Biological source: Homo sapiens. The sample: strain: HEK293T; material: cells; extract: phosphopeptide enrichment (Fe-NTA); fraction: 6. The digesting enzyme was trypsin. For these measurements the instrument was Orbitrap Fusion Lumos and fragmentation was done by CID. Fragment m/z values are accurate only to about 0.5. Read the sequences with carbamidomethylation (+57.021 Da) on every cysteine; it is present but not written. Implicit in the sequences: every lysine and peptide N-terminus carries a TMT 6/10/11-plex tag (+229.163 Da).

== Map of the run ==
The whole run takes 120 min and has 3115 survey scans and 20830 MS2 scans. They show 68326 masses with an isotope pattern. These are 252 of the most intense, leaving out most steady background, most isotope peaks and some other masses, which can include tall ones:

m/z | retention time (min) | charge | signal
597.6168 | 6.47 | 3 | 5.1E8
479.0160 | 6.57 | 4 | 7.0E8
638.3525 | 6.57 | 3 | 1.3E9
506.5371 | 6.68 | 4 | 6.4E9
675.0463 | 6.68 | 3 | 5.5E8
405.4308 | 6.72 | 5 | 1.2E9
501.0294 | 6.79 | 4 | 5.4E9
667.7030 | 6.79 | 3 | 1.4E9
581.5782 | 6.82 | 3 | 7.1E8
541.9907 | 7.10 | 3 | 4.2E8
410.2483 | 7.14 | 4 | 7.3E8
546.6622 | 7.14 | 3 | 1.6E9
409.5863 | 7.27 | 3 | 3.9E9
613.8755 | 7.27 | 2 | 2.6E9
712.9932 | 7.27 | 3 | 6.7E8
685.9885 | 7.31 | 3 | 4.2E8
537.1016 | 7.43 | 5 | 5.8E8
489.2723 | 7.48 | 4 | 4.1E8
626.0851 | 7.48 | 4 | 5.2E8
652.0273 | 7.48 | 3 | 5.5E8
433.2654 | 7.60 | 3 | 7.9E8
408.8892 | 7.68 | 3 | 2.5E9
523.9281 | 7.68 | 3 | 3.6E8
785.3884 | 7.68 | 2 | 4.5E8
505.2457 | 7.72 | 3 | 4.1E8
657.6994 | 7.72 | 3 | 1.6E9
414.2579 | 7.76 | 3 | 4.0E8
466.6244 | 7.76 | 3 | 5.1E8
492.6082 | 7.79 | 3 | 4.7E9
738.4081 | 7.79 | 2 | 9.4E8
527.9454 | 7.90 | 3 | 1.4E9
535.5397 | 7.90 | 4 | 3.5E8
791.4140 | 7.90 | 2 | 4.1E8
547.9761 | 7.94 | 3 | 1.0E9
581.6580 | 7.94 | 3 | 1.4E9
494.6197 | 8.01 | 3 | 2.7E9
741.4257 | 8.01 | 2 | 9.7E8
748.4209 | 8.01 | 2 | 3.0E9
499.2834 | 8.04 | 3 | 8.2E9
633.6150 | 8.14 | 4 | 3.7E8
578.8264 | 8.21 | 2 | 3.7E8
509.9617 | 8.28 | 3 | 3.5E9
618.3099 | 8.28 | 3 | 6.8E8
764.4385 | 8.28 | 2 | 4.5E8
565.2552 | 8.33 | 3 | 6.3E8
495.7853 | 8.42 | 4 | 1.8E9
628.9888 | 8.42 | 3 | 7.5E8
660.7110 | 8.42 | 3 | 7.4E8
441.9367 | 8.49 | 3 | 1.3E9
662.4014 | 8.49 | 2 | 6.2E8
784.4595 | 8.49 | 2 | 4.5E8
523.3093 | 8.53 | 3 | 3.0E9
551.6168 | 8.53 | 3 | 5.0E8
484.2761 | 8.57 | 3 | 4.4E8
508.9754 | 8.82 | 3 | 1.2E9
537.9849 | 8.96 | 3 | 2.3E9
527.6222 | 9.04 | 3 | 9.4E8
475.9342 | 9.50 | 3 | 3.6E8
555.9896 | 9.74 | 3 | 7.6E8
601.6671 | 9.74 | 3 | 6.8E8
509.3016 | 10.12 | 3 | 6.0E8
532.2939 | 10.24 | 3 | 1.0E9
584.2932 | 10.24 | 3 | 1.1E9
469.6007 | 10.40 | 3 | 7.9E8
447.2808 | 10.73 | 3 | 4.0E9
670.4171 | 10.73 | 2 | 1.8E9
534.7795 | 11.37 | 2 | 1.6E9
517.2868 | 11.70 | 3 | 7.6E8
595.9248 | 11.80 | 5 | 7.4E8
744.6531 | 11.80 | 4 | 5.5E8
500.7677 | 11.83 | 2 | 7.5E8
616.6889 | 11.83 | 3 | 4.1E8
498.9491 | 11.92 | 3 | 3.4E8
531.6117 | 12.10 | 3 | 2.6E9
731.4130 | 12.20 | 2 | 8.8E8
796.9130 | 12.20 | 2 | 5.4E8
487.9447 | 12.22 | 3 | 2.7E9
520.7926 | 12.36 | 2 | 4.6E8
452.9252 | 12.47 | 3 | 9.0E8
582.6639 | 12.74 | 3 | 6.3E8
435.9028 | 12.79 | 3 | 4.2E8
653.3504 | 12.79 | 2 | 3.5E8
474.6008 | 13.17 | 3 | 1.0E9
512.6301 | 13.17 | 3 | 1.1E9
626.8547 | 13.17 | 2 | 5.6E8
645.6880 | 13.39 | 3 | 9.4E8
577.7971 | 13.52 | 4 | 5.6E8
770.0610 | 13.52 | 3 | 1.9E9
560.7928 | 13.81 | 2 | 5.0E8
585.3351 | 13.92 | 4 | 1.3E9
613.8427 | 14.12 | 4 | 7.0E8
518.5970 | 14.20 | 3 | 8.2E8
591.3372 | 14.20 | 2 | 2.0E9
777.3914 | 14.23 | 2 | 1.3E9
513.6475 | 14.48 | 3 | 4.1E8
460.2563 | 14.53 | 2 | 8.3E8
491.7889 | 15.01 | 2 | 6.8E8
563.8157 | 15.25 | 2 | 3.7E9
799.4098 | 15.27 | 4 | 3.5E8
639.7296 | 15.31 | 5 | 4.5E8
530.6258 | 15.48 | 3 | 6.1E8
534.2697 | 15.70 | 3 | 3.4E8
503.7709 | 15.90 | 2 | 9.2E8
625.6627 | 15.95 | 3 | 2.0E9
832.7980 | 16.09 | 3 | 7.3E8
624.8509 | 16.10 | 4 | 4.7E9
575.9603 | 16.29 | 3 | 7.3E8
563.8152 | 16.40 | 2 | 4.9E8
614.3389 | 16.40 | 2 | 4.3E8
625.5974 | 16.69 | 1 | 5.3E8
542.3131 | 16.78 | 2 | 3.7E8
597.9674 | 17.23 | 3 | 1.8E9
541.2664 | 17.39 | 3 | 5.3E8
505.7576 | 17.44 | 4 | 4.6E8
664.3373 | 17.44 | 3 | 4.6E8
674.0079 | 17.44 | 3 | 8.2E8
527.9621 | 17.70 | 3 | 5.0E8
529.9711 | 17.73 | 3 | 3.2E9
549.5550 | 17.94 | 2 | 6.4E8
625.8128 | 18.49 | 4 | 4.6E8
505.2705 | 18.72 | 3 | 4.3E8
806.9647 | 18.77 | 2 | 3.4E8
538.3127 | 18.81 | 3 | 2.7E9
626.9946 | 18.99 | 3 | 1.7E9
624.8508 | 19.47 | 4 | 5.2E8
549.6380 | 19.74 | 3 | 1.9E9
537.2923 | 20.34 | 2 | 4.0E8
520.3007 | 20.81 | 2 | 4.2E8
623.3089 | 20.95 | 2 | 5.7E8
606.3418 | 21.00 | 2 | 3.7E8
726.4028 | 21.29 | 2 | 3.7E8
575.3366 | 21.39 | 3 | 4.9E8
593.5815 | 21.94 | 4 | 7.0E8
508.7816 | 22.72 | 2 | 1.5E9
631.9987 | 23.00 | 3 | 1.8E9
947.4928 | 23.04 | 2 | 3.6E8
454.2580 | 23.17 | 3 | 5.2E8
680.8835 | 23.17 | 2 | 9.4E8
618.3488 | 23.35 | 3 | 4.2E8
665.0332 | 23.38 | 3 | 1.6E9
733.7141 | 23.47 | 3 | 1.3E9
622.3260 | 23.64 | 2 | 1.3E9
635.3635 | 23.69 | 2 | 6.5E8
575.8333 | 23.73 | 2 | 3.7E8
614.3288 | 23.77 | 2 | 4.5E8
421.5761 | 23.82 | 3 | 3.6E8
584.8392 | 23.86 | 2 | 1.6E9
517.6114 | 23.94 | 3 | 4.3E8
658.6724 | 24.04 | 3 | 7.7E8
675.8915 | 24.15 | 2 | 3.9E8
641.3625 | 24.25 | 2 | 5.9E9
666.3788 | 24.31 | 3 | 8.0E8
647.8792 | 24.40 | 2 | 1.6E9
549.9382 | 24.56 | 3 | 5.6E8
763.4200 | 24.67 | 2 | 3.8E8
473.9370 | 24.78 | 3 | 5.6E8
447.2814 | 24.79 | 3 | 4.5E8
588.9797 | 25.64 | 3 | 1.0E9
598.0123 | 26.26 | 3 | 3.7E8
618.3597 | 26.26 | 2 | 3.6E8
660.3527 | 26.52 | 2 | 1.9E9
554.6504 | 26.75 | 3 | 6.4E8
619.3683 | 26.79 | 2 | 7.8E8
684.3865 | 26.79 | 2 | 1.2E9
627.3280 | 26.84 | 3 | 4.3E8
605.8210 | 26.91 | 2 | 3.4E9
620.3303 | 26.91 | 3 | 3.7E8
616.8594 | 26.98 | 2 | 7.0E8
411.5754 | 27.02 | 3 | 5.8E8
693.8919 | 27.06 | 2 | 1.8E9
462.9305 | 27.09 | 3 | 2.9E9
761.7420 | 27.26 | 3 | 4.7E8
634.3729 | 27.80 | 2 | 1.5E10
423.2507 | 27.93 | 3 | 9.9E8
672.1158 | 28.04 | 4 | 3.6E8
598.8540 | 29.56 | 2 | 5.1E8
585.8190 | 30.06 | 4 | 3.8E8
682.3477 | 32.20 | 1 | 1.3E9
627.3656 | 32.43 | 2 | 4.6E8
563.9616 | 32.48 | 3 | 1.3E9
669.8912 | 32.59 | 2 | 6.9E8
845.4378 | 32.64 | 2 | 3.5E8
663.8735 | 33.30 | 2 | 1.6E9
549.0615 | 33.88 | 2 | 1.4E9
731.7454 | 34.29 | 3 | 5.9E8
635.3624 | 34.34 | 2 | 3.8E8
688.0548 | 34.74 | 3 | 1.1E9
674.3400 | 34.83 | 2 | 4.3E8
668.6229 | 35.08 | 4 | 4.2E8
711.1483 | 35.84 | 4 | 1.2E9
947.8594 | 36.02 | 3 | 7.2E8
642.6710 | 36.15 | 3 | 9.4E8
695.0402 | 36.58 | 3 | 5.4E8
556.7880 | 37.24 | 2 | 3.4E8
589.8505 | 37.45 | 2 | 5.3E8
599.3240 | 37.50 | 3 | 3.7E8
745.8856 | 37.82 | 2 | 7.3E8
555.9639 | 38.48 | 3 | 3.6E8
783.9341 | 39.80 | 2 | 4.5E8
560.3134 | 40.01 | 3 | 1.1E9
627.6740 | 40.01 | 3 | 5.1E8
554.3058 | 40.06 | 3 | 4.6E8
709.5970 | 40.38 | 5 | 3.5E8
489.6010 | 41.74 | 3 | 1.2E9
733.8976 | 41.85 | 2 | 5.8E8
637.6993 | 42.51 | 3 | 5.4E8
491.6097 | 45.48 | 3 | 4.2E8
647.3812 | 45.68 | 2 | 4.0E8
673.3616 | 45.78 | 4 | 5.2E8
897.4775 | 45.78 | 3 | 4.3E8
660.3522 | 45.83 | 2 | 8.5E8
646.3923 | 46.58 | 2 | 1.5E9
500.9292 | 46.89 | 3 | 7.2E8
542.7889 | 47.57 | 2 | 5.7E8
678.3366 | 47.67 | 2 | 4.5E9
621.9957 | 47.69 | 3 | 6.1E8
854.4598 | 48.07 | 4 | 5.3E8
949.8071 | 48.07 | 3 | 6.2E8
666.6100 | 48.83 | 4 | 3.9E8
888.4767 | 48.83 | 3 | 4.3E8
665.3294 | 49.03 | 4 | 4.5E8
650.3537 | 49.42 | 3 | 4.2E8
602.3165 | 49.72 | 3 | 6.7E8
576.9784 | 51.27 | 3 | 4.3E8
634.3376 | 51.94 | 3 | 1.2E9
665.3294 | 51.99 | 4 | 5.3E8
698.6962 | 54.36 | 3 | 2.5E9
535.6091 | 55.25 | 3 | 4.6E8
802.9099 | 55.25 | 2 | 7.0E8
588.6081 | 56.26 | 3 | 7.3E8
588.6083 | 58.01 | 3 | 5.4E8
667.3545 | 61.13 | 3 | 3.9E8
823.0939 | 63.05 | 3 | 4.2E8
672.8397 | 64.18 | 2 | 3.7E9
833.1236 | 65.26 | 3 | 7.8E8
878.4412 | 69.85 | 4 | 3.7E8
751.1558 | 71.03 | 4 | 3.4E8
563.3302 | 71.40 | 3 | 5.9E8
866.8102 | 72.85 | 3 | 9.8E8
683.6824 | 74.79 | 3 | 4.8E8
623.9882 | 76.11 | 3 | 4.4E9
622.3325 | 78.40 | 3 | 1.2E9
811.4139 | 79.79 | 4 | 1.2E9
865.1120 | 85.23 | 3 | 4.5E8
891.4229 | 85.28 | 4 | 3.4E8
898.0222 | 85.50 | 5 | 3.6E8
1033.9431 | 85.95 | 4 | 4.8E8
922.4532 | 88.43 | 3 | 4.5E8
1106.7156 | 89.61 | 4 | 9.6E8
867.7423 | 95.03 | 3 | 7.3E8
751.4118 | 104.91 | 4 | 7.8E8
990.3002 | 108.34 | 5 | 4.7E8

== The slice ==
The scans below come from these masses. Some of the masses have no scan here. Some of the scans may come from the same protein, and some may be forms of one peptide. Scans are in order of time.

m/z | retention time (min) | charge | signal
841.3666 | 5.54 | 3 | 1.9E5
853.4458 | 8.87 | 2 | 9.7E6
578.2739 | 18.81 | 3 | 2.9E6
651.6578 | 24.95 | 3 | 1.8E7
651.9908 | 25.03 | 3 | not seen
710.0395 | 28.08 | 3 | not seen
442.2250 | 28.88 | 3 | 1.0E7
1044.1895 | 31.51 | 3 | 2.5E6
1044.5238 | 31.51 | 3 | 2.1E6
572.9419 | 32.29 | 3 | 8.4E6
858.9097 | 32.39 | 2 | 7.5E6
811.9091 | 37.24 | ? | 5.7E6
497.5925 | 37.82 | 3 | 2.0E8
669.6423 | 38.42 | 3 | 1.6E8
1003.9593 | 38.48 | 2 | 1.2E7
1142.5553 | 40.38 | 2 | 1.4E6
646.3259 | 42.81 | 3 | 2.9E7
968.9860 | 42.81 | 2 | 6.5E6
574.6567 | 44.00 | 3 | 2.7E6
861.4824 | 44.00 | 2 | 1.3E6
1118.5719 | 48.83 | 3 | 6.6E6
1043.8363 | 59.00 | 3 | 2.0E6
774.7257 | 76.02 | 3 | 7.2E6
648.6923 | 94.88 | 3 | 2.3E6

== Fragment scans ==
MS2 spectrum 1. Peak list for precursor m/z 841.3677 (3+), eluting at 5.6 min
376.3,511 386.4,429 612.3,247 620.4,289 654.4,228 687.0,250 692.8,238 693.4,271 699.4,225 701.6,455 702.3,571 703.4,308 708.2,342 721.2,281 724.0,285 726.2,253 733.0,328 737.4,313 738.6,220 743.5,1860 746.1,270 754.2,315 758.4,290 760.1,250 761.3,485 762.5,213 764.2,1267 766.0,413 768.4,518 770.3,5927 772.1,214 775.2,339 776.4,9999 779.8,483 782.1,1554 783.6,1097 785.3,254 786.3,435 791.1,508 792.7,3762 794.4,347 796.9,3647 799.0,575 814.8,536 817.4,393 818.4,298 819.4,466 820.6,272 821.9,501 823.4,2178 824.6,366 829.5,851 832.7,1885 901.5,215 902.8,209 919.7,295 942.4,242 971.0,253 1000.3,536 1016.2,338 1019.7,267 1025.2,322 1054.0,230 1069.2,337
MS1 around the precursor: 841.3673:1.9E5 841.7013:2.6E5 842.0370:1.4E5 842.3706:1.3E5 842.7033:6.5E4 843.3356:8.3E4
Shortlist:
#1 RPESS[+79.9663]SSPESSS[+79.9663]GHTEDK (very low, 15%)
#2 RPESS[+79.9663]SSPESS[+79.9663]SGHTEDK (very low, 10%)
#3 RPESSSS[+79.9663]PESSS[+79.9663]GHTEDK (very low, 10%)
#4 RPESS[+79.9663]SSPES[+79.9663]SSGHTEDK (very low, 10%)
These differ only in where the modification sits.
Peak assignments (best match):
ion	m/z
y1	376.3
b1	386.4
b3	612.3
b4	699.4
b5-H3PO4	768.4
y12-H2O^2+	776.4
b13-H3PO4^2+	783.6
b13^2+	832.7
b17-H3PO4^2+	1025.2

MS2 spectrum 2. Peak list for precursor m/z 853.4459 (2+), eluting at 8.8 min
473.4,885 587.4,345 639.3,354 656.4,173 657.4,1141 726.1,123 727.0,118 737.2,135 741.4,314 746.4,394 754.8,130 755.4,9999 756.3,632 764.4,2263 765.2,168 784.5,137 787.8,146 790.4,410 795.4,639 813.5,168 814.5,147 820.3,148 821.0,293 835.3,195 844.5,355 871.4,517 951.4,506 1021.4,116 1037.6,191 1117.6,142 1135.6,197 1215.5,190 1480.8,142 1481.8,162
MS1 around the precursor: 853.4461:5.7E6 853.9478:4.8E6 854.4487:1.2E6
Shortlist:
#1 KS[+79.9663]QS[+79.9663]PSPK (low, 50%)
#2 KS[+79.9663]QSPS[+79.9663]PK (low, 40%)
#3 KSQS[+79.9663]PS[+79.9663]PK (very low, 5%)
These differ only in where the modification sits.
Peak assignments (best match):
ion	m/z
y2	473.4
b1	587.4
y4-H2O	639.3
b2-H3PO4	656.4
y4	657.4
b3-H3PO4	784.5
precursor-H2O^2+	844.5
b4-H3PO4	951.4
y7-H3PO4	1021.4
b6-H3PO4	1135.6

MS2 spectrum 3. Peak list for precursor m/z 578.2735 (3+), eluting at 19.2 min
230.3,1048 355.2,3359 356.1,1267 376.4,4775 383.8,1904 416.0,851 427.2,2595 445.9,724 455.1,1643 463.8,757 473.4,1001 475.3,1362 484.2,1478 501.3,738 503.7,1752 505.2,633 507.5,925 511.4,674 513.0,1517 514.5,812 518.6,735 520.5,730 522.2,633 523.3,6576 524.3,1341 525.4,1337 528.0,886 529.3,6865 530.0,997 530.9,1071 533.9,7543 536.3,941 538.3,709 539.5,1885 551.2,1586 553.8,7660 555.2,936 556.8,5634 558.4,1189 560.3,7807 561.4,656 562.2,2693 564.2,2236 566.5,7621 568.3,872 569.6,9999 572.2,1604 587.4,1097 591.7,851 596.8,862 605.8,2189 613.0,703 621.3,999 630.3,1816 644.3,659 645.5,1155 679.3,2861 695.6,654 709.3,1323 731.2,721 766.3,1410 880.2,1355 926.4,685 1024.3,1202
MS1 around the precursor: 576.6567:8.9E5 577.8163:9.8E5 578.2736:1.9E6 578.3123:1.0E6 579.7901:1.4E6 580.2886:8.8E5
Shortlist:
#1 NS[+79.9663]SGPQSGWM[+15.9949]K (low, 55%)
#2 NSS[+79.9663]GPQSGWM[+15.9949]K (low, 40%)
These differ only in where the modification sits.
Peak assignments (best match):
ion	m/z
y3^2+	355.2
y1	376.4
y4^2+	383.8
y5^2+	427.2
b8-H3PO4^2+	463.8
b7-H2O^2+	475.3
b7^2+	484.2
b8-H2O^2+	503.7
y2-H2O	505.2
b2	511.4
b8^2+	513.0
y2	523.3
y2 M+1	524.3
b9-H3PO4^2+	556.8
y8^2+	568.3
b9-H2O^2+	596.8
b9^2+	605.8
b10-H3PO4^2+	630.3
b10^2+	679.3
y10^2+	695.6
y3	709.3
y4	766.3
b6	880.2
b8-H3PO4	926.4
b8	1024.3

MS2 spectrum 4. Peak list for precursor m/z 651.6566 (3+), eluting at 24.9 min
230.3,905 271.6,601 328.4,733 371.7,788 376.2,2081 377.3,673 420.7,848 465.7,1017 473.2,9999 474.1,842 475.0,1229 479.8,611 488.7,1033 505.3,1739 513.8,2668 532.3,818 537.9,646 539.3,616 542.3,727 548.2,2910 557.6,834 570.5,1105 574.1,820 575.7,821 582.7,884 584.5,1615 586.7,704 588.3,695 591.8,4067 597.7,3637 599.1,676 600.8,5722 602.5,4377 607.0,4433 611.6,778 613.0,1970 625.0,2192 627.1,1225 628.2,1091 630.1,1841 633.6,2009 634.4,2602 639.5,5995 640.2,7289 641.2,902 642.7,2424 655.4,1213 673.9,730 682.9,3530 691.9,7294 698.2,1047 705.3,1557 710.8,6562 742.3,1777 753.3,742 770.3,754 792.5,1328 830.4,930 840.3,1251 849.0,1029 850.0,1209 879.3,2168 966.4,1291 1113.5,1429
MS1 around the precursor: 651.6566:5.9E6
Shortlist:
#1 SSTLSSSSM[+15.9949]SLS[+79.9663]PK (very high, 99%)
Peak assignments:
ion	m/z
y3-H3PO4^2+	271.6
y4-H3PO4^2+	328.4
y5-H3PO4^2+	371.7
y1	376.2
y1 M+1	377.3
y5^2+	420.7
y2	473.2
y2 M+1	474.1
y7-H3PO4^2+	488.7
b3	505.3
y8-H3PO4^2+	532.3
y7^2+	537.9
y3-H3PO4	542.3
b9-H2O^2+	548.2
b10-H2O^2+	591.8
b10^2+	600.8
y9^2+	625.0
y3	640.2
y3 M+1	641.2
y4-H3PO4	655.4
b12-H3PO4^2+	691.9
b5	705.3
y5-H3PO4	742.3
y4	753.3
y13-H3PO4^2+	770.3
b6	792.5
y5	840.3
b7	879.3
b8	966.4
b9	1113.5

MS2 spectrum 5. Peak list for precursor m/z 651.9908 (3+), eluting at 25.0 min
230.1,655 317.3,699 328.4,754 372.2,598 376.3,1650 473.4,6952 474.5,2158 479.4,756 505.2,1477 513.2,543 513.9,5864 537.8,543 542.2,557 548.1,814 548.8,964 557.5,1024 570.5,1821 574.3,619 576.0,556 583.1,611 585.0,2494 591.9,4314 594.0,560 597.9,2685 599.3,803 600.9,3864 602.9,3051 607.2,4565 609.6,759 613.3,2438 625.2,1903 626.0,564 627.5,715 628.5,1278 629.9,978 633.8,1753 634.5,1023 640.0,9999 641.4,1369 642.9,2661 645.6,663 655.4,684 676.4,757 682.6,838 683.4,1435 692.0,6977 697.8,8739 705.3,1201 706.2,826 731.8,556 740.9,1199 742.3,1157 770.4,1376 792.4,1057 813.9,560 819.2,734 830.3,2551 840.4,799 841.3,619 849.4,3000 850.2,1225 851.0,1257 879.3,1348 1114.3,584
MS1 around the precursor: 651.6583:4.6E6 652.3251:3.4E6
Shortlist:
#1 SSTLSSSSM[+15.9949]SLS[+79.9663]PK at M+1 (very high, 98%)
Peak assignments:
ion	m/z
b1	317.3
y4-H3PO4^2+	328.4
y1	376.3
y2	473.4
y2 M+1	474.5
b3	505.2
y7^2+	537.8
y3-H3PO4	542.2
b9^2+	557.5
y9-H3PO4^2+	576.0
b10-H2O^2+	591.9
b10^2+	600.9
y9^2+	625.2
y3	640.0
precursor-H2O^3+	645.6
y4-H3PO4	655.4
b12-H3PO4^2+	692.0
b5	705.3
b12-H2O^2+	731.8
b12^2+	740.9
y5-H3PO4	742.3
b6	792.4
y13^2+	819.2
y5	840.4
b7	879.3

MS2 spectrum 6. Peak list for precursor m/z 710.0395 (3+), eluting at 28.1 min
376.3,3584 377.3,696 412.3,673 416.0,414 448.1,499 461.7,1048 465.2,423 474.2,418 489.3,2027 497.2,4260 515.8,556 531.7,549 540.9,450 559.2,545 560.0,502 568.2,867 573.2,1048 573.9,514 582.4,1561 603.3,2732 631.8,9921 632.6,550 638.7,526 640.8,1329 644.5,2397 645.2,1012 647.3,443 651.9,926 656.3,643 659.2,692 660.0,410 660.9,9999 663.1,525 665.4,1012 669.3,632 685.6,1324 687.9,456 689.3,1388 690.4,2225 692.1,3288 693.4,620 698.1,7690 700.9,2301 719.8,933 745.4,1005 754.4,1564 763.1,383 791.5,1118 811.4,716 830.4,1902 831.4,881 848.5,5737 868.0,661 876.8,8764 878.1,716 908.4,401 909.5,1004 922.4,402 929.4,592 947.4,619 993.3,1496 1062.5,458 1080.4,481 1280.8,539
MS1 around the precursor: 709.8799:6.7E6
Shortlist:
#1 AQASS[+79.9663]PAASTVGTSNLK (moderate, 70%)
#2 AQAS[+79.9663]SPAASTVGTSNLK (very low, 30%)
These differ only in where the modification sits.
Peak assignments (best match):
ion	m/z
y1	376.3
y1 M+1	377.3
b7^2+	461.7
y2	489.3
b8^2+	497.2
y8-H2O^2+	515.8
b9-H2O^2+	531.7
b9^2+	540.9
y9^2+	568.2
b10-H2O^2+	582.4
y3	603.3
b11-H2O^2+	631.8
b11^2+	640.8
b5-H3PO4	656.3
b12^2+	669.3
y12^2+	687.9
y4	690.4
b13^2+	719.8
b5	754.4
y5	791.5
b15-H2O^2+	811.4
y6-H2O	830.4
y6-H2O M+1	831.4
y6	848.5
b16-H2O^2+	868.0
b16^2+	876.8
b7	922.4
y7	947.4
b9-H2O	1062.5
b9	1080.4

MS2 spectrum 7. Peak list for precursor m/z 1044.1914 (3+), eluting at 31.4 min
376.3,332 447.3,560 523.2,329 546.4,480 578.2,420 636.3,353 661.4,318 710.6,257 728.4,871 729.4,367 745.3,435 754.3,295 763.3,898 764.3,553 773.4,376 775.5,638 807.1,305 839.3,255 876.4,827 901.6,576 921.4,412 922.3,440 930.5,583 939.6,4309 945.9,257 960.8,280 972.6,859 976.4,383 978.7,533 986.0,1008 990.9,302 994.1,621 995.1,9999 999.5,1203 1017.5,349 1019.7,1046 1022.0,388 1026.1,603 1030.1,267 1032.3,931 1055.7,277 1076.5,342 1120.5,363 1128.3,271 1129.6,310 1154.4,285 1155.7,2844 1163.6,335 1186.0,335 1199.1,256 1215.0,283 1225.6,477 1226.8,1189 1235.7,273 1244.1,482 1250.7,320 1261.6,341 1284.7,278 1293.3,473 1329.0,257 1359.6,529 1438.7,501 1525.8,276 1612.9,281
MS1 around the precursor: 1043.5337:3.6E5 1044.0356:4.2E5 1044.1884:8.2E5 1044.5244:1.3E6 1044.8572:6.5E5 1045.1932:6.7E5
Shortlist:
#1 GVHIHQAGGS[+79.9663]PPASSTSSSSLTNDVAK (high, 95%)
Peak assignments:
ion	m/z
y1	376.3
y2	447.3
b3	523.2
y3	546.4
y4	661.4
y13^2+	763.3
b5	773.4
y5	775.5
y14^2+	807.1
y6	876.4
b6	901.6
y17^2+	939.6
b7	972.6
b21^2+	1128.3
b22-H3PO4^2+	1129.6
b10-H3PO4	1155.7
y23-H3PO4^2+	1199.1
a10	1225.6
b23-H2O^2+	1226.8
b24-H3PO4^2+	1244.1
y10	1250.7
b26-H3PO4^2+	1329.0
y12	1438.7
y13	1525.8
y14	1612.9

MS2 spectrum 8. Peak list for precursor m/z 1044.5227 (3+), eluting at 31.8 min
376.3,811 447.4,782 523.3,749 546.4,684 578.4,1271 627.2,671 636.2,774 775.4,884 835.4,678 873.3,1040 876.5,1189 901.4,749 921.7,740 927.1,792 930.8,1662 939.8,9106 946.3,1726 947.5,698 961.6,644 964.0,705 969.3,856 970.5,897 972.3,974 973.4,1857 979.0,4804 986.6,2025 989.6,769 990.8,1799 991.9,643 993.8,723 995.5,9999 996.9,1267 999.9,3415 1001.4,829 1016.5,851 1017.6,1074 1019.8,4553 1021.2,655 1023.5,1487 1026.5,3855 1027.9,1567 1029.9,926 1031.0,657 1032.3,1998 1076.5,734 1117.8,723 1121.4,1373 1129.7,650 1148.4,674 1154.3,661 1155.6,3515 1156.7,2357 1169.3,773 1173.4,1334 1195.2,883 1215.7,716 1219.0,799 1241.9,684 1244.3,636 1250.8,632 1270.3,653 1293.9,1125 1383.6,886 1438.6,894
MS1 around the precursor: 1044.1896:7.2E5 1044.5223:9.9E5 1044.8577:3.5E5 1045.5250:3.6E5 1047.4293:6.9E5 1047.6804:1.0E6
Shortlist:
#1 GVHIHQAGGS[+79.9663]PPASSTSSSSLTNDVAK at M+1 (low, 40%)
#2 GVHIHQAGGSPPASS[+79.9663]TSSSSLTNDVAK at M+1 (very low, 15%)
#3 GVHIHQAGGSPPASSTS[+79.9663]SSSLTNDVAK at M+1 (very low, 15%)
#4 GVHIHQAGGSPPAS[+79.9663]STSSSSLTNDVAK at M+1 (very low, 10%)
These differ only in where the modification sits.
Peak assignments (best match):
ion	m/z
y1	376.3
y2	447.4
b3	523.3
y3	546.4
b10-H3PO4^2+	578.4
b4	636.2
y5	775.4
y6	876.5
b6	901.4
y17^2+	939.8
b19-H3PO4^2+	979.0
y7	989.6
y18^2+	1023.5
b19^2+	1027.9
y8	1076.5
b22-H3PO4^2+	1129.7
b10-H3PO4	1155.6
b10-H3PO4 M+1	1156.7
b24-H3PO4^2+	1244.3
y10	1250.8
b25-H3PO4^2+	1293.9
y12	1438.6

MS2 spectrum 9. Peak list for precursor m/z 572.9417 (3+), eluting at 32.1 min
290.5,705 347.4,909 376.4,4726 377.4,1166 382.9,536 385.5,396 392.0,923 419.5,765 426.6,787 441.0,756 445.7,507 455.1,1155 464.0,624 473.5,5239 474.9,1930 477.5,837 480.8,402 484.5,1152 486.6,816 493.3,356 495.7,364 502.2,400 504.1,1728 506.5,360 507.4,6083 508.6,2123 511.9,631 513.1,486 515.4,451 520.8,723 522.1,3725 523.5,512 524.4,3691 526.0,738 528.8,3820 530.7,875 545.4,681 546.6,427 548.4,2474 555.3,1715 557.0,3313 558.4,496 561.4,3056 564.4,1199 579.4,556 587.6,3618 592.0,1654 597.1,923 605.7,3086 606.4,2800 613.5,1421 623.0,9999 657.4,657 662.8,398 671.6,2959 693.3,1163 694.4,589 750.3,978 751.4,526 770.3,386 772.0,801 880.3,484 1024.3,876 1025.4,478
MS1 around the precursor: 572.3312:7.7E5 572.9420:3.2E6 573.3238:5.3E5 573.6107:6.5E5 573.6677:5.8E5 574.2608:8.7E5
Shortlist:
#1 NSS[+79.9663]GPQSGWMK (low, 55%)
#2 NS[+79.9663]SGPQSGWMK (very low, 35%)
These differ only in where the modification sits.
Peak assignments (best match):
ion	m/z
y3^2+	347.4
y1	376.4
y1 M+1	377.4
b6-H3PO4^2+	392.0
y5^2+	419.5
b8-H3PO4^2+	464.0
b7^2+	484.5
b8-H2O^2+	504.1
y2	507.4
y2 M+1	508.6
b9-H3PO4^2+	557.0
b9-H2O^2+	597.1
b9^2+	605.7
b10^2+	671.6
y3	693.3
y3 M+1	694.4
y4	750.3
y4 M+1	751.4
b8	1024.3
b8 M+1	1025.4

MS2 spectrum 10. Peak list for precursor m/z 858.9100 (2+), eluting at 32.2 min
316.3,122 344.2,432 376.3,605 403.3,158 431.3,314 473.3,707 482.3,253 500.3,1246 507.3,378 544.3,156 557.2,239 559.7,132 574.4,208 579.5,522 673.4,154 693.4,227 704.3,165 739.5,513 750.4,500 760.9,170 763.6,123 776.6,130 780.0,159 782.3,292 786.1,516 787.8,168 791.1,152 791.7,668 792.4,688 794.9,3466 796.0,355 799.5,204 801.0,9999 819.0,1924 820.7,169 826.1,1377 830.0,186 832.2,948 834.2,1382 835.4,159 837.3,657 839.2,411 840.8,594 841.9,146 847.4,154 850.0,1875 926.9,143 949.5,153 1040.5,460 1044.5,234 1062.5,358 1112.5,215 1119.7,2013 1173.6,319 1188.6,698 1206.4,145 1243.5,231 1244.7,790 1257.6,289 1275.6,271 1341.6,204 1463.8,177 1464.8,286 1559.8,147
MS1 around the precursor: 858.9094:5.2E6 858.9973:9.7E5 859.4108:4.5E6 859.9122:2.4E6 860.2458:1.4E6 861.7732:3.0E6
Shortlist:
#1 NSS[+79.9663]GPQSGWMK (high, 95%)
#2 NS[+79.9663]SGPQSGWMK (very low, 5%)
These differ only in where the modification sits.
Peak assignments (best match):
ion	m/z
b1	344.2
y1	376.3
b2	431.3
b3-H3PO4	500.3
y2	507.3
b4-H3PO4	557.2
y3	693.4
y4	750.4
b6-H3PO4	782.3
precursor-H2O^2+	850.0
y7-H2O	1044.5
y7	1062.5
b9-H3PO4	1112.5
y8	1119.7
y9-H3PO4	1188.6
b10-H3PO4	1243.5
y10-H3PO4	1275.6
b10	1341.6

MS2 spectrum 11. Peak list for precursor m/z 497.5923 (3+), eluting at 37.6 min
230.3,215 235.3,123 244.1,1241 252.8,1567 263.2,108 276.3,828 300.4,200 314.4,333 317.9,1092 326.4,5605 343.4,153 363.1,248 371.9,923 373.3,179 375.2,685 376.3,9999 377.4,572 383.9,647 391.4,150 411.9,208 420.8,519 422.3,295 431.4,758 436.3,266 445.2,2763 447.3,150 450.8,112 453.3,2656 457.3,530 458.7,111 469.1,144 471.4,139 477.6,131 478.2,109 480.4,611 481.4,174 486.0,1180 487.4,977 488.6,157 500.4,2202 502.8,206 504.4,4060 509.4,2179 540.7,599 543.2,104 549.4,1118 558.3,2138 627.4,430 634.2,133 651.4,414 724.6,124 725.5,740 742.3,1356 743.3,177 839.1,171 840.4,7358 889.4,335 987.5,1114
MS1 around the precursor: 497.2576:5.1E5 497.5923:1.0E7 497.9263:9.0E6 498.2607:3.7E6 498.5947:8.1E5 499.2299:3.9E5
Shortlist:
#1 LNT[+79.9663]SDFQK (moderate, 80%)
#2 LNTS[+79.9663]DFQK (very low, 15%)
These differ only in where the modification sits.
Peak assignments (best match):
ion	m/z
y2^2+	252.8
b4-H3PO4^2+	314.4
y3^2+	326.4
b5-H3PO4^2+	371.9
y1	376.3
y1 M+1	377.4
y4^2+	383.9
b5-H2O^2+	411.9
b5^2+	420.8
b6-H3PO4^2+	445.2
b2	457.3
y2-NH3	487.4
y2	504.4
b7-H2O^2+	549.4
b7^2+	558.3
b4-H3PO4	627.4
y3	651.4
b4	725.5
b5	840.4
b6	987.5

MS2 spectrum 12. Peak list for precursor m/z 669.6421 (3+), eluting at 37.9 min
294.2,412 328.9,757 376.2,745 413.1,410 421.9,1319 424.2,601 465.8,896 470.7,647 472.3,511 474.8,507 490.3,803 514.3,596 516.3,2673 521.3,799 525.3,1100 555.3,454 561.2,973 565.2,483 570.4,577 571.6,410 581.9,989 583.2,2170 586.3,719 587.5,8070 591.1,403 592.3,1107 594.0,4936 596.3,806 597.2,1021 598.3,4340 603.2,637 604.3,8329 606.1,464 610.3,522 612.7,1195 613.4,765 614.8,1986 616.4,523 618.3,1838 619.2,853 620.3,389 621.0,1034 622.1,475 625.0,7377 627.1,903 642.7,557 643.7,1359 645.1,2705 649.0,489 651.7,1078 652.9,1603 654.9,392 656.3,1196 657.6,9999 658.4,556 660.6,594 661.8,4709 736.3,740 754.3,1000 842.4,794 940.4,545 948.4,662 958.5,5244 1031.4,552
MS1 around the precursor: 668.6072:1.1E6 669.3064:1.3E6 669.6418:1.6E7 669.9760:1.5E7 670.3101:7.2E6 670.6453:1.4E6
Shortlist:
#1 FHS[+79.9663]PSTTWS[+79.9663]PNK (high, 85%)
#2 FHSPS[+79.9663]TTWS[+79.9663]PNK (very low, 5%)
These differ only in where the modification sits.
Peak assignments (best match):
ion	m/z
y4-H3PO4^2+	328.9
y1	376.2
y5-H3PO4^2+	421.9
y2	490.3
b2	514.3
y6^2+	521.3
b7-H2O^2+	525.3
y3-NH3	570.4
b3-H3PO4	583.2
y3	587.5
y9-H3PO4^2+	614.8
b8-H2O^2+	618.3
y4-H3PO4	656.3
b9-H3PO4^2+	661.8
y4	754.3
y5-H3PO4	842.4
y5	940.4
b6-H2O	948.4

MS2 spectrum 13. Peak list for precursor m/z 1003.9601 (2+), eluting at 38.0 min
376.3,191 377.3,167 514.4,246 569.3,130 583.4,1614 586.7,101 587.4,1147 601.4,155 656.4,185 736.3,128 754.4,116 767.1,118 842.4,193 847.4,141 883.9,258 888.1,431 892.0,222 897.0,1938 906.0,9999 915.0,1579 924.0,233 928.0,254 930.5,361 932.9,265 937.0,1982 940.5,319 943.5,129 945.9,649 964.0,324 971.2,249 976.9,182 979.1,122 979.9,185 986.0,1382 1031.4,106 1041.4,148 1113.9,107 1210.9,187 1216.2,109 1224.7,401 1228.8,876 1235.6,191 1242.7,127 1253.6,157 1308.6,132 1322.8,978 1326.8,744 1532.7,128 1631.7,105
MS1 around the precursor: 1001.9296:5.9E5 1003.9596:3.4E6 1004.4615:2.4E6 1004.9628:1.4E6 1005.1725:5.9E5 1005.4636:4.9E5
Same neutral mass as scan 12, in a different charge state and at about the same time. Recurring here: that scan's b2, y3 and y5.
Shortlist:
#1 FHS[+79.9663]PSTTWS[+79.9663]PNK (high, 95%)
Peak assignments:
ion	m/z
b2	514.4
b3-H3PO4	583.4
y3	587.4
y4-H3PO4	656.4
y5	940.5
y9-H3PO4	1228.8
b9-H3PO4	1322.8
y9	1326.8
y11-H3PO4	1532.7

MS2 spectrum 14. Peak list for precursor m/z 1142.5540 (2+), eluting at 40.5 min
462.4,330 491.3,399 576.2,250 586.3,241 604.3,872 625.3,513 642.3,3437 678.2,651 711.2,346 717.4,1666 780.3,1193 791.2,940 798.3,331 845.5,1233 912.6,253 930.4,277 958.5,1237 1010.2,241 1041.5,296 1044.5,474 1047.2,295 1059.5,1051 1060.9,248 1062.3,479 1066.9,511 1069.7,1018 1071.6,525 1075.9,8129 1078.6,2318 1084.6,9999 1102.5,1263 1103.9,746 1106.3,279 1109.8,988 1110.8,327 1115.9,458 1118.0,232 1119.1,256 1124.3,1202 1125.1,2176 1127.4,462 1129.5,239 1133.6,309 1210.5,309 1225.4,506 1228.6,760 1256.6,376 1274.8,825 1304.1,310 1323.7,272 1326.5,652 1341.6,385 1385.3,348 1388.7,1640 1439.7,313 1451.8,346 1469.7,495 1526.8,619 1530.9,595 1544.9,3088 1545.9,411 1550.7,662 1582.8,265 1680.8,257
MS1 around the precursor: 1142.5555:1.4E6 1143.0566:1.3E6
Shortlist:
#1 SSSLIQLTSQNSS[+79.9663]PNQQR (high, 95%)
Peak assignments:
ion	m/z
b3	491.3
b4-H2O	586.3
b4	604.3
y5-NH3	625.3
y5	642.3
b5	717.4
y6-H2O	791.2
y7-H3PO4	798.3
b6	845.5
b7	958.5
y8	1010.2
b8	1059.5
y10-H3PO4	1127.4
precursor-H2O^2+	1133.6
y10	1225.4
y11-H3PO4	1228.6
b10-H2O	1256.6
b10	1274.8
y11	1326.5
y12-H3PO4	1341.6
b11	1388.7
y12	1439.7
y13-H3PO4	1469.7
b13-H3PO4	1544.9
b13-H3PO4 M+1	1545.9
y13-NH3	1550.7
y14-H3PO4	1582.8
y14	1680.8

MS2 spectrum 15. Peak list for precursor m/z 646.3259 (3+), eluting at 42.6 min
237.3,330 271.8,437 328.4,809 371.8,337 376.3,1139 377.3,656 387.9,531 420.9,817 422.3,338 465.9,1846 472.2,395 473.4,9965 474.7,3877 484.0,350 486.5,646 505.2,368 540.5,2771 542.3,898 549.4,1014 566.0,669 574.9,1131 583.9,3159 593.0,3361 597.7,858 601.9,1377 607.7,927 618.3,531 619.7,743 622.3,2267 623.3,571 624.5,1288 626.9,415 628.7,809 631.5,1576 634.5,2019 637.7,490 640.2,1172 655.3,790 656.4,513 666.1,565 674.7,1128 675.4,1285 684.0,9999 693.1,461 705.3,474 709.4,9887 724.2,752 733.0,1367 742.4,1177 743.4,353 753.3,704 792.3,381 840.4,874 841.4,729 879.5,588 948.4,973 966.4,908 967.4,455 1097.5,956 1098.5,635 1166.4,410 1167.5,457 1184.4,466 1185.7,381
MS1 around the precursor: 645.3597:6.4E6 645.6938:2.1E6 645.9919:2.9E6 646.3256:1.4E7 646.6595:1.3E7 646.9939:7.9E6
Against scan 4, this peptide measures about 15.99 Da lighter. The peaks in common include scan 4's b6, b7, b8, y1, y2, y4, y5 and y5^2+. Shifted by that mass, divided by the ion's charge: scan 4's b9 to 1097.5, b10^2+ to 593.0.
Shortlist:
#1 SSTLSSSSMSLS[+79.9663]PK (very high, 99%)
Peak assignments:
ion	m/z
y2^2+	237.3
y3-H3PO4^2+	271.8
y4-H3PO4^2+	328.4
y5-H3PO4^2+	371.8
y1	376.3
y5^2+	420.9
y2	473.4
b8-H2O^2+	474.7
b8^2+	484.0
b3	505.2
b9-H2O^2+	540.5
y3-H3PO4	542.3
b9^2+	549.4
b10-H2O^2+	583.9
b10^2+	593.0
y9-H2O^2+	607.7
b4	618.3
y3-H2O	622.3
y4-H3PO4	655.3
b12-H3PO4^2+	684.0
b5	705.3
b12^2+	733.0
y5-H3PO4	742.4
y5-H3PO4 M+1	743.4
y4	753.3
b6	792.3
y5	840.4
b7	879.5
b8-H2O	948.4
b8	966.4
b8 M+1	967.4
b9	1097.5
b9 M+1	1098.5
b10	1184.4

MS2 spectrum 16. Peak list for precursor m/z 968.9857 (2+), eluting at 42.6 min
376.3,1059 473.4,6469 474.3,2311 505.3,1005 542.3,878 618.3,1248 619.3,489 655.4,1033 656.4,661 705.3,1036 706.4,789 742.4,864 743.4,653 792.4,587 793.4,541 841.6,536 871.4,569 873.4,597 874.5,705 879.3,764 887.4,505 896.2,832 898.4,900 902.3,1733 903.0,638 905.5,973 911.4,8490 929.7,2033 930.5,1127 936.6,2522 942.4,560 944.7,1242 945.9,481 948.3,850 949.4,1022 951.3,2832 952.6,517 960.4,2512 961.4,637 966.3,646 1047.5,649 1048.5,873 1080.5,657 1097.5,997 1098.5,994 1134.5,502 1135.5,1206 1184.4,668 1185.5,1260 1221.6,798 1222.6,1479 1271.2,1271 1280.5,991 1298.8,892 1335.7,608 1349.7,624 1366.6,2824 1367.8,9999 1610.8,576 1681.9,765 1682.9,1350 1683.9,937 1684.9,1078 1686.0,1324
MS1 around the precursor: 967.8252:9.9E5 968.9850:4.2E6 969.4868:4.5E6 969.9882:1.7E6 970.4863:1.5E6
Same neutral mass as scan 15, in a different charge state and at about the same time. Shared peaks include scan 15's b4, b5, b6, b7, b8, b9, b10 and y2.
Shortlist:
#1 SSTLSSSSMSLS[+79.9663]PK (very high, 98%)
Peak assignments:
ion	m/z
y1 or a2	376.3
y2	473.4
y2 M+1	474.3
b3	505.3
y3-H3PO4	542.3
b4	618.3
b4 M+1	619.3
y4-H3PO4	655.4
b5	705.3
y5-H3PO4	742.4
b6	792.4
y6-H3PO4	873.4
b7	879.3
b8	966.3
y8-H3PO4	1047.5
b9-NH3	1080.5
b9	1097.5
y9-H3PO4	1134.5
b10	1184.4
y10-H3PO4	1221.6
b12-H3PO4	1366.6

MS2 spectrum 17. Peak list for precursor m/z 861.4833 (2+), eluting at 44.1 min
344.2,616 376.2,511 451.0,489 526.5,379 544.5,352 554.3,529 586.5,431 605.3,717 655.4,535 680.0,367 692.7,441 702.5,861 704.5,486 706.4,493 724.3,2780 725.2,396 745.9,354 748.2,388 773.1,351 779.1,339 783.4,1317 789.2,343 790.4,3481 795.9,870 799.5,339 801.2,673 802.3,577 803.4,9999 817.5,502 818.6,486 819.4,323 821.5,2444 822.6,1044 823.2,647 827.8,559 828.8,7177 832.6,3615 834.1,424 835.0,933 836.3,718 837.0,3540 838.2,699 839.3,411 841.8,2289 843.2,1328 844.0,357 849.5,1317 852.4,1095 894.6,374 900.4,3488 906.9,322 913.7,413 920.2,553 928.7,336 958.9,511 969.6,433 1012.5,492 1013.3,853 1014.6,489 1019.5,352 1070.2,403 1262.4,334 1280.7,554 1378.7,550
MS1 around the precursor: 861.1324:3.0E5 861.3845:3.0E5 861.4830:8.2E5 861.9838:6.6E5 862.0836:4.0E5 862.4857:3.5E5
Shortlist:
#1 NPITS[+79.9663]PVVTQK (very high, 98%)
Peak assignments:
ion	m/z
b1	344.2
y1	376.2
b3	554.3
y3	605.3
b4	655.4
y4	704.5
b5-H3PO4	724.3
b5-H3PO4 M+1	725.2
y5	803.4
b6-H3PO4	821.5
b6-H3PO4 M+1	822.6
precursor-H2O^2+	852.4
y6	900.4
y7-H3PO4	969.6
b8-H3PO4	1019.5
y10-H3PO4	1280.7
y10	1378.7

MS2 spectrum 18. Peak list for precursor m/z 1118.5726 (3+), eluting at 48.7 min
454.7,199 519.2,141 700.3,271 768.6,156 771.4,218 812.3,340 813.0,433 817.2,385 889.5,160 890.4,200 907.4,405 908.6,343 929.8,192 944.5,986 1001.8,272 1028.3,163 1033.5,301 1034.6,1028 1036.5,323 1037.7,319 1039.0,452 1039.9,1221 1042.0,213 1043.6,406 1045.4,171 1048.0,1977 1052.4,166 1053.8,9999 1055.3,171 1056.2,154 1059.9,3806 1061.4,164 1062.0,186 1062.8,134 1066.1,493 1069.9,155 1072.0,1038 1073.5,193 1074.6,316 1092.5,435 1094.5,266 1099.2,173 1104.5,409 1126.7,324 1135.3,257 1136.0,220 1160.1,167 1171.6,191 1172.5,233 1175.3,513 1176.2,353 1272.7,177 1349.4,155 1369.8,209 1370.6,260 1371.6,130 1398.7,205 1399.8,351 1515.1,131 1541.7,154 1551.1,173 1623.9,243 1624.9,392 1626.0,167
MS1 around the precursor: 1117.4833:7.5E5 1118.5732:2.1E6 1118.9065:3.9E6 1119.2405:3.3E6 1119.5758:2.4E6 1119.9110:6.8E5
Shortlist:
#1 AATAARPPAPPPAPQPPS[+79.9663]PTPS[+79.9663]PPRPTLAR (moderate, 70%)
#2 AATAARPPAPPPAPQPPSPT[+79.9663]PS[+79.9663]PPRPTLAR (very low, 15%)
#3 AATAARPPAPPPAPQPPS[+79.9663]PT[+79.9663]PSPPRPTLAR (very low, 10%)
These differ only in where the modification sits.
Peak assignments (best match):
ion	m/z
b6	771.4
b15^2+	812.3
y8-NH3	890.4
y8	907.4
b18-H3PO4^2+	944.5
b9	1036.5
y19-H2O^2+ or y19-NH3^2+	1053.8
y9	1074.6
b22-H3PO4^2+	1175.3
y12	1369.8
b15	1623.9

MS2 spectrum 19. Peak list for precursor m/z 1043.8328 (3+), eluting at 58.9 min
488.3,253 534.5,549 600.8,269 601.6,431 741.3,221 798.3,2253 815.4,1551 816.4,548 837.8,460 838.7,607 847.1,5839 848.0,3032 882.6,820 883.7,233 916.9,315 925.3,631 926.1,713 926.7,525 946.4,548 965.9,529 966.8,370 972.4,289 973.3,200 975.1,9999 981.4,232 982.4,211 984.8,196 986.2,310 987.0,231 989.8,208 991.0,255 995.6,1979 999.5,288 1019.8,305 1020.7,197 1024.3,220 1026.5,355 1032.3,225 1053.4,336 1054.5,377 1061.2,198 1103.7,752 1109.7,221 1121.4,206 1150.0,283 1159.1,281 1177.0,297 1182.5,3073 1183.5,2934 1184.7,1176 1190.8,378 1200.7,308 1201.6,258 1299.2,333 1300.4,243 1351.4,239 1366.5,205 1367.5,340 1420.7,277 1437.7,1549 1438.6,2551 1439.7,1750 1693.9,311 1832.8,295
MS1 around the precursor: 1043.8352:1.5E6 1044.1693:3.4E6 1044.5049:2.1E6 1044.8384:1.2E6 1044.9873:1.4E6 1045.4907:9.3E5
Shortlist:
#1 SISSSSFGAEPSAPGGGGS[+79.9663]PGACPALGTK (very high, 99%)
Peak assignments:
ion	m/z
y7^2+	488.3
y3	534.5
y10^2+	600.8
y13^2+	741.3
y6	815.4
y6 M+1	816.4
y16^2+	847.1
y17^2+	882.6
b9	1053.4
y9	1103.7
b10	1182.5
y10	1200.7
y10 M+1	1201.6
b12	1366.5
y11	1367.5
b13	1437.7

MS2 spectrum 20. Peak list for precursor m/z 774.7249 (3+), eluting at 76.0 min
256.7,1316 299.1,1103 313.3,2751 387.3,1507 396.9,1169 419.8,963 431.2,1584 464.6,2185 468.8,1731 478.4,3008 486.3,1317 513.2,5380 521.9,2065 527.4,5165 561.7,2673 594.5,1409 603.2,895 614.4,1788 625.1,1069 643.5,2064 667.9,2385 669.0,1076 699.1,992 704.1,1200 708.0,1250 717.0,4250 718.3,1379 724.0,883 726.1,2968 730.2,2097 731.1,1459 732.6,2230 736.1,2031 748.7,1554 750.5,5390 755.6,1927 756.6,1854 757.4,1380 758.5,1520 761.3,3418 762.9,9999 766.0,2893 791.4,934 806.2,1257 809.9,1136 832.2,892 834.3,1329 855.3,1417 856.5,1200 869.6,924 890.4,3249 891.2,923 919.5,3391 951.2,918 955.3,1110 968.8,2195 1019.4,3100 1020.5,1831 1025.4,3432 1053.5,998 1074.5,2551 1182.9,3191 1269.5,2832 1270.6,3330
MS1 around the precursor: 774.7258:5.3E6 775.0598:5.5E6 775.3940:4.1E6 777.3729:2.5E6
Shortlist:
#1 RGSISS[+79.9663]GVSYEEFQVLVR (low, 55%)
#2 RGS[+79.9663]ISSGVSYEEFQVLVR (very low, 20%)
#3 RGSIS[+79.9663]SGVSYEEFQVLVR (very low, 20%)
These differ only in where the modification sits.
Peak assignments (best match):
ion	m/z
b8-H3PO4^2+	478.4
y4	486.3
b3-NH3	513.2
b9-H3PO4^2+	521.9
b8^2+	527.4
b9-H2O^2+	561.7
b10-H3PO4^2+	603.2
b11-H3PO4^2+	667.9
b11-H2O^2+	708.0
b11^2+	717.0
b5	730.2
y6	761.3
y14-H3PO4^2+	791.4
b13^2+	855.3
y7	890.4
y7 M+1	891.2
y17^2+ or b15^2+	968.8
y8	1019.4
y8 M+1	1020.5
b16^2+ or b17-H3PO4^2+	1025.4
b8	1053.5
b17^2+	1074.5
y10	1269.5

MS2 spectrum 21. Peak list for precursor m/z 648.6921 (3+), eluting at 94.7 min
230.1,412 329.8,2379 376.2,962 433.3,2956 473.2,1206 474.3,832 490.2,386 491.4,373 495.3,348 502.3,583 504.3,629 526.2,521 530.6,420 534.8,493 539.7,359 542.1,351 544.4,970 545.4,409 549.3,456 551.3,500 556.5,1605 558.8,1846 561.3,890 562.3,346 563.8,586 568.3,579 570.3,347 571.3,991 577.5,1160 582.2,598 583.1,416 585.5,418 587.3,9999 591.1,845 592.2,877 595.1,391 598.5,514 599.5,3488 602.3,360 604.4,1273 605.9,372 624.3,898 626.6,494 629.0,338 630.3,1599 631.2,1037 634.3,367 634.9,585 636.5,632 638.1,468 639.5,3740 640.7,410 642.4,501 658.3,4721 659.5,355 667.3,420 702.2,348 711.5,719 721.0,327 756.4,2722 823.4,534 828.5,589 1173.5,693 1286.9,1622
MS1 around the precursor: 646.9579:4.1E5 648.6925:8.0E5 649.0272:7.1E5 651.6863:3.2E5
Shortlist:
#1 DSEPLGIEEAQIGK (low, 55%)
Peak assignments:
ion	m/z
b4^2+	329.8
y1	376.2
y2	433.3
y7^2+	502.3
y8^2+	558.8
b3	561.3
b3 M+1	562.3
y9^2+	587.3
a4	630.3
b4	658.3
b4 M+1	659.5
b12^2+	756.4
b6	828.5
y10	1286.9

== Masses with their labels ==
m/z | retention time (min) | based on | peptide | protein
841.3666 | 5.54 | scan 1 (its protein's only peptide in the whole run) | RPESS[+79.9663]SSPESSS[+79.9663]GHTEDK (only a guess) | HOXA11, if the peptide is right (rests on one peptide)
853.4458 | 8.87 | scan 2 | KS[+79.9663]QS[+79.9663]PSPK (site uncertain) | SCAF11
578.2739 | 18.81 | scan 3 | NS[+79.9663]SGPQSGWM[+15.9949]K (site uncertain) | SCAF11
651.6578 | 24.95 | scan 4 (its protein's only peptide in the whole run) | SSTLSSSSM[+15.9949]SLS[+79.9663]PK | TBX3 (rests on one peptide)
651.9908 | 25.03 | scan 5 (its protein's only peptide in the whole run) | SSTLSSSSM[+15.9949]SLS[+79.9663]PK at M+1 | TBX3 (rests on one peptide)
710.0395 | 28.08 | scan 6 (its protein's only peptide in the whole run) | AQASS[+79.9663]PAASTVGTSNLK (site uncertain) | TBX3 (rests on one peptide)
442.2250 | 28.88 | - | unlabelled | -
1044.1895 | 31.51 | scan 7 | GVHIHQAGGS[+79.9663]PPASSTSSSSLTNDVAK | RPTOR
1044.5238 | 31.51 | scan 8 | GVHIHQAGGS[+79.9663]PPASSTSSSSLTNDVAK at M+1 (site uncertain) | RPTOR
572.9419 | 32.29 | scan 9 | NSS[+79.9663]GPQSGWMK (site uncertain) | SCAF11
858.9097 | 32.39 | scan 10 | NSS[+79.9663]GPQSGWMK (site uncertain) | SCAF11
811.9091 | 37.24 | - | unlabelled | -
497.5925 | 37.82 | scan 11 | LNT[+79.9663]SDFQK (site uncertain) | AKT1S1
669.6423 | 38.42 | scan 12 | FHS[+79.9663]PSTTWS[+79.9663]PNK (site uncertain) | SCAF11
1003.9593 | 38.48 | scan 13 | FHS[+79.9663]PSTTWS[+79.9663]PNK | SCAF11
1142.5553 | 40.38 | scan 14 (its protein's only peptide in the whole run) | SSSLIQLTSQNSS[+79.9663]PNQQR | CPSF4 (rests on one peptide)
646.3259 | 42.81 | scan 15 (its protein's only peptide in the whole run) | SSTLSSSSMSLS[+79.9663]PK | TBX3 (rests on one peptide)
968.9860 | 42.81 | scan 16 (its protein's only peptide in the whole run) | SSTLSSSSMSLS[+79.9663]PK | TBX3 (rests on one peptide)
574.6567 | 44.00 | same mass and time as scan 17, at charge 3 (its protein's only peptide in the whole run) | NPITS[+79.9663]PVVTQK | HMGCR (rests on one peptide)
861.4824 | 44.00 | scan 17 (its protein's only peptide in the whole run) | NPITS[+79.9663]PVVTQK | HMGCR (rests on one peptide)
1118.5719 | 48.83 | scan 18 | AATAARPPAPPPAPQPPS[+79.9663]PTPS[+79.9663]PPRPTLAR (site uncertain) | AKT1S1
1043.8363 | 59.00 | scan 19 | SISSSSFGAEPSAPGGGGS[+79.9663]PGACPALGTK | RTN3
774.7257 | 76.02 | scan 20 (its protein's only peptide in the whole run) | RGSISS[+79.9663]GVSYEEFQVLVR (site uncertain) | PKD2 (rests on one peptide)
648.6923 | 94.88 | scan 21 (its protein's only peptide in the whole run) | DSEPLGIEEAQIGK (uncertain) | POLR1A, if the peptide is right (rests on one peptide)

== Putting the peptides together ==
- Scans 2, 3, 9, 10, 12 and 13: 3 peptides of Protein SCAF11 (SCAF11, Q99590). These scans cover residues 794-805, 829-836 and 1168-1178 of its 1463 residues.
- Scans 4, 5, 6, 15 and 16: 2 peptides of T-box transcription factor TBX3 (TBX3, O15119). These scans cover residues 350-366 and 696-709 of its 743 residues.
- Scans 11 and 18: 2 peptides of Proline-rich AKT1 substrate 1 (AKT1S1, Q96B36). These scans cover residues 71-100 and 244-251 of its 256 residues.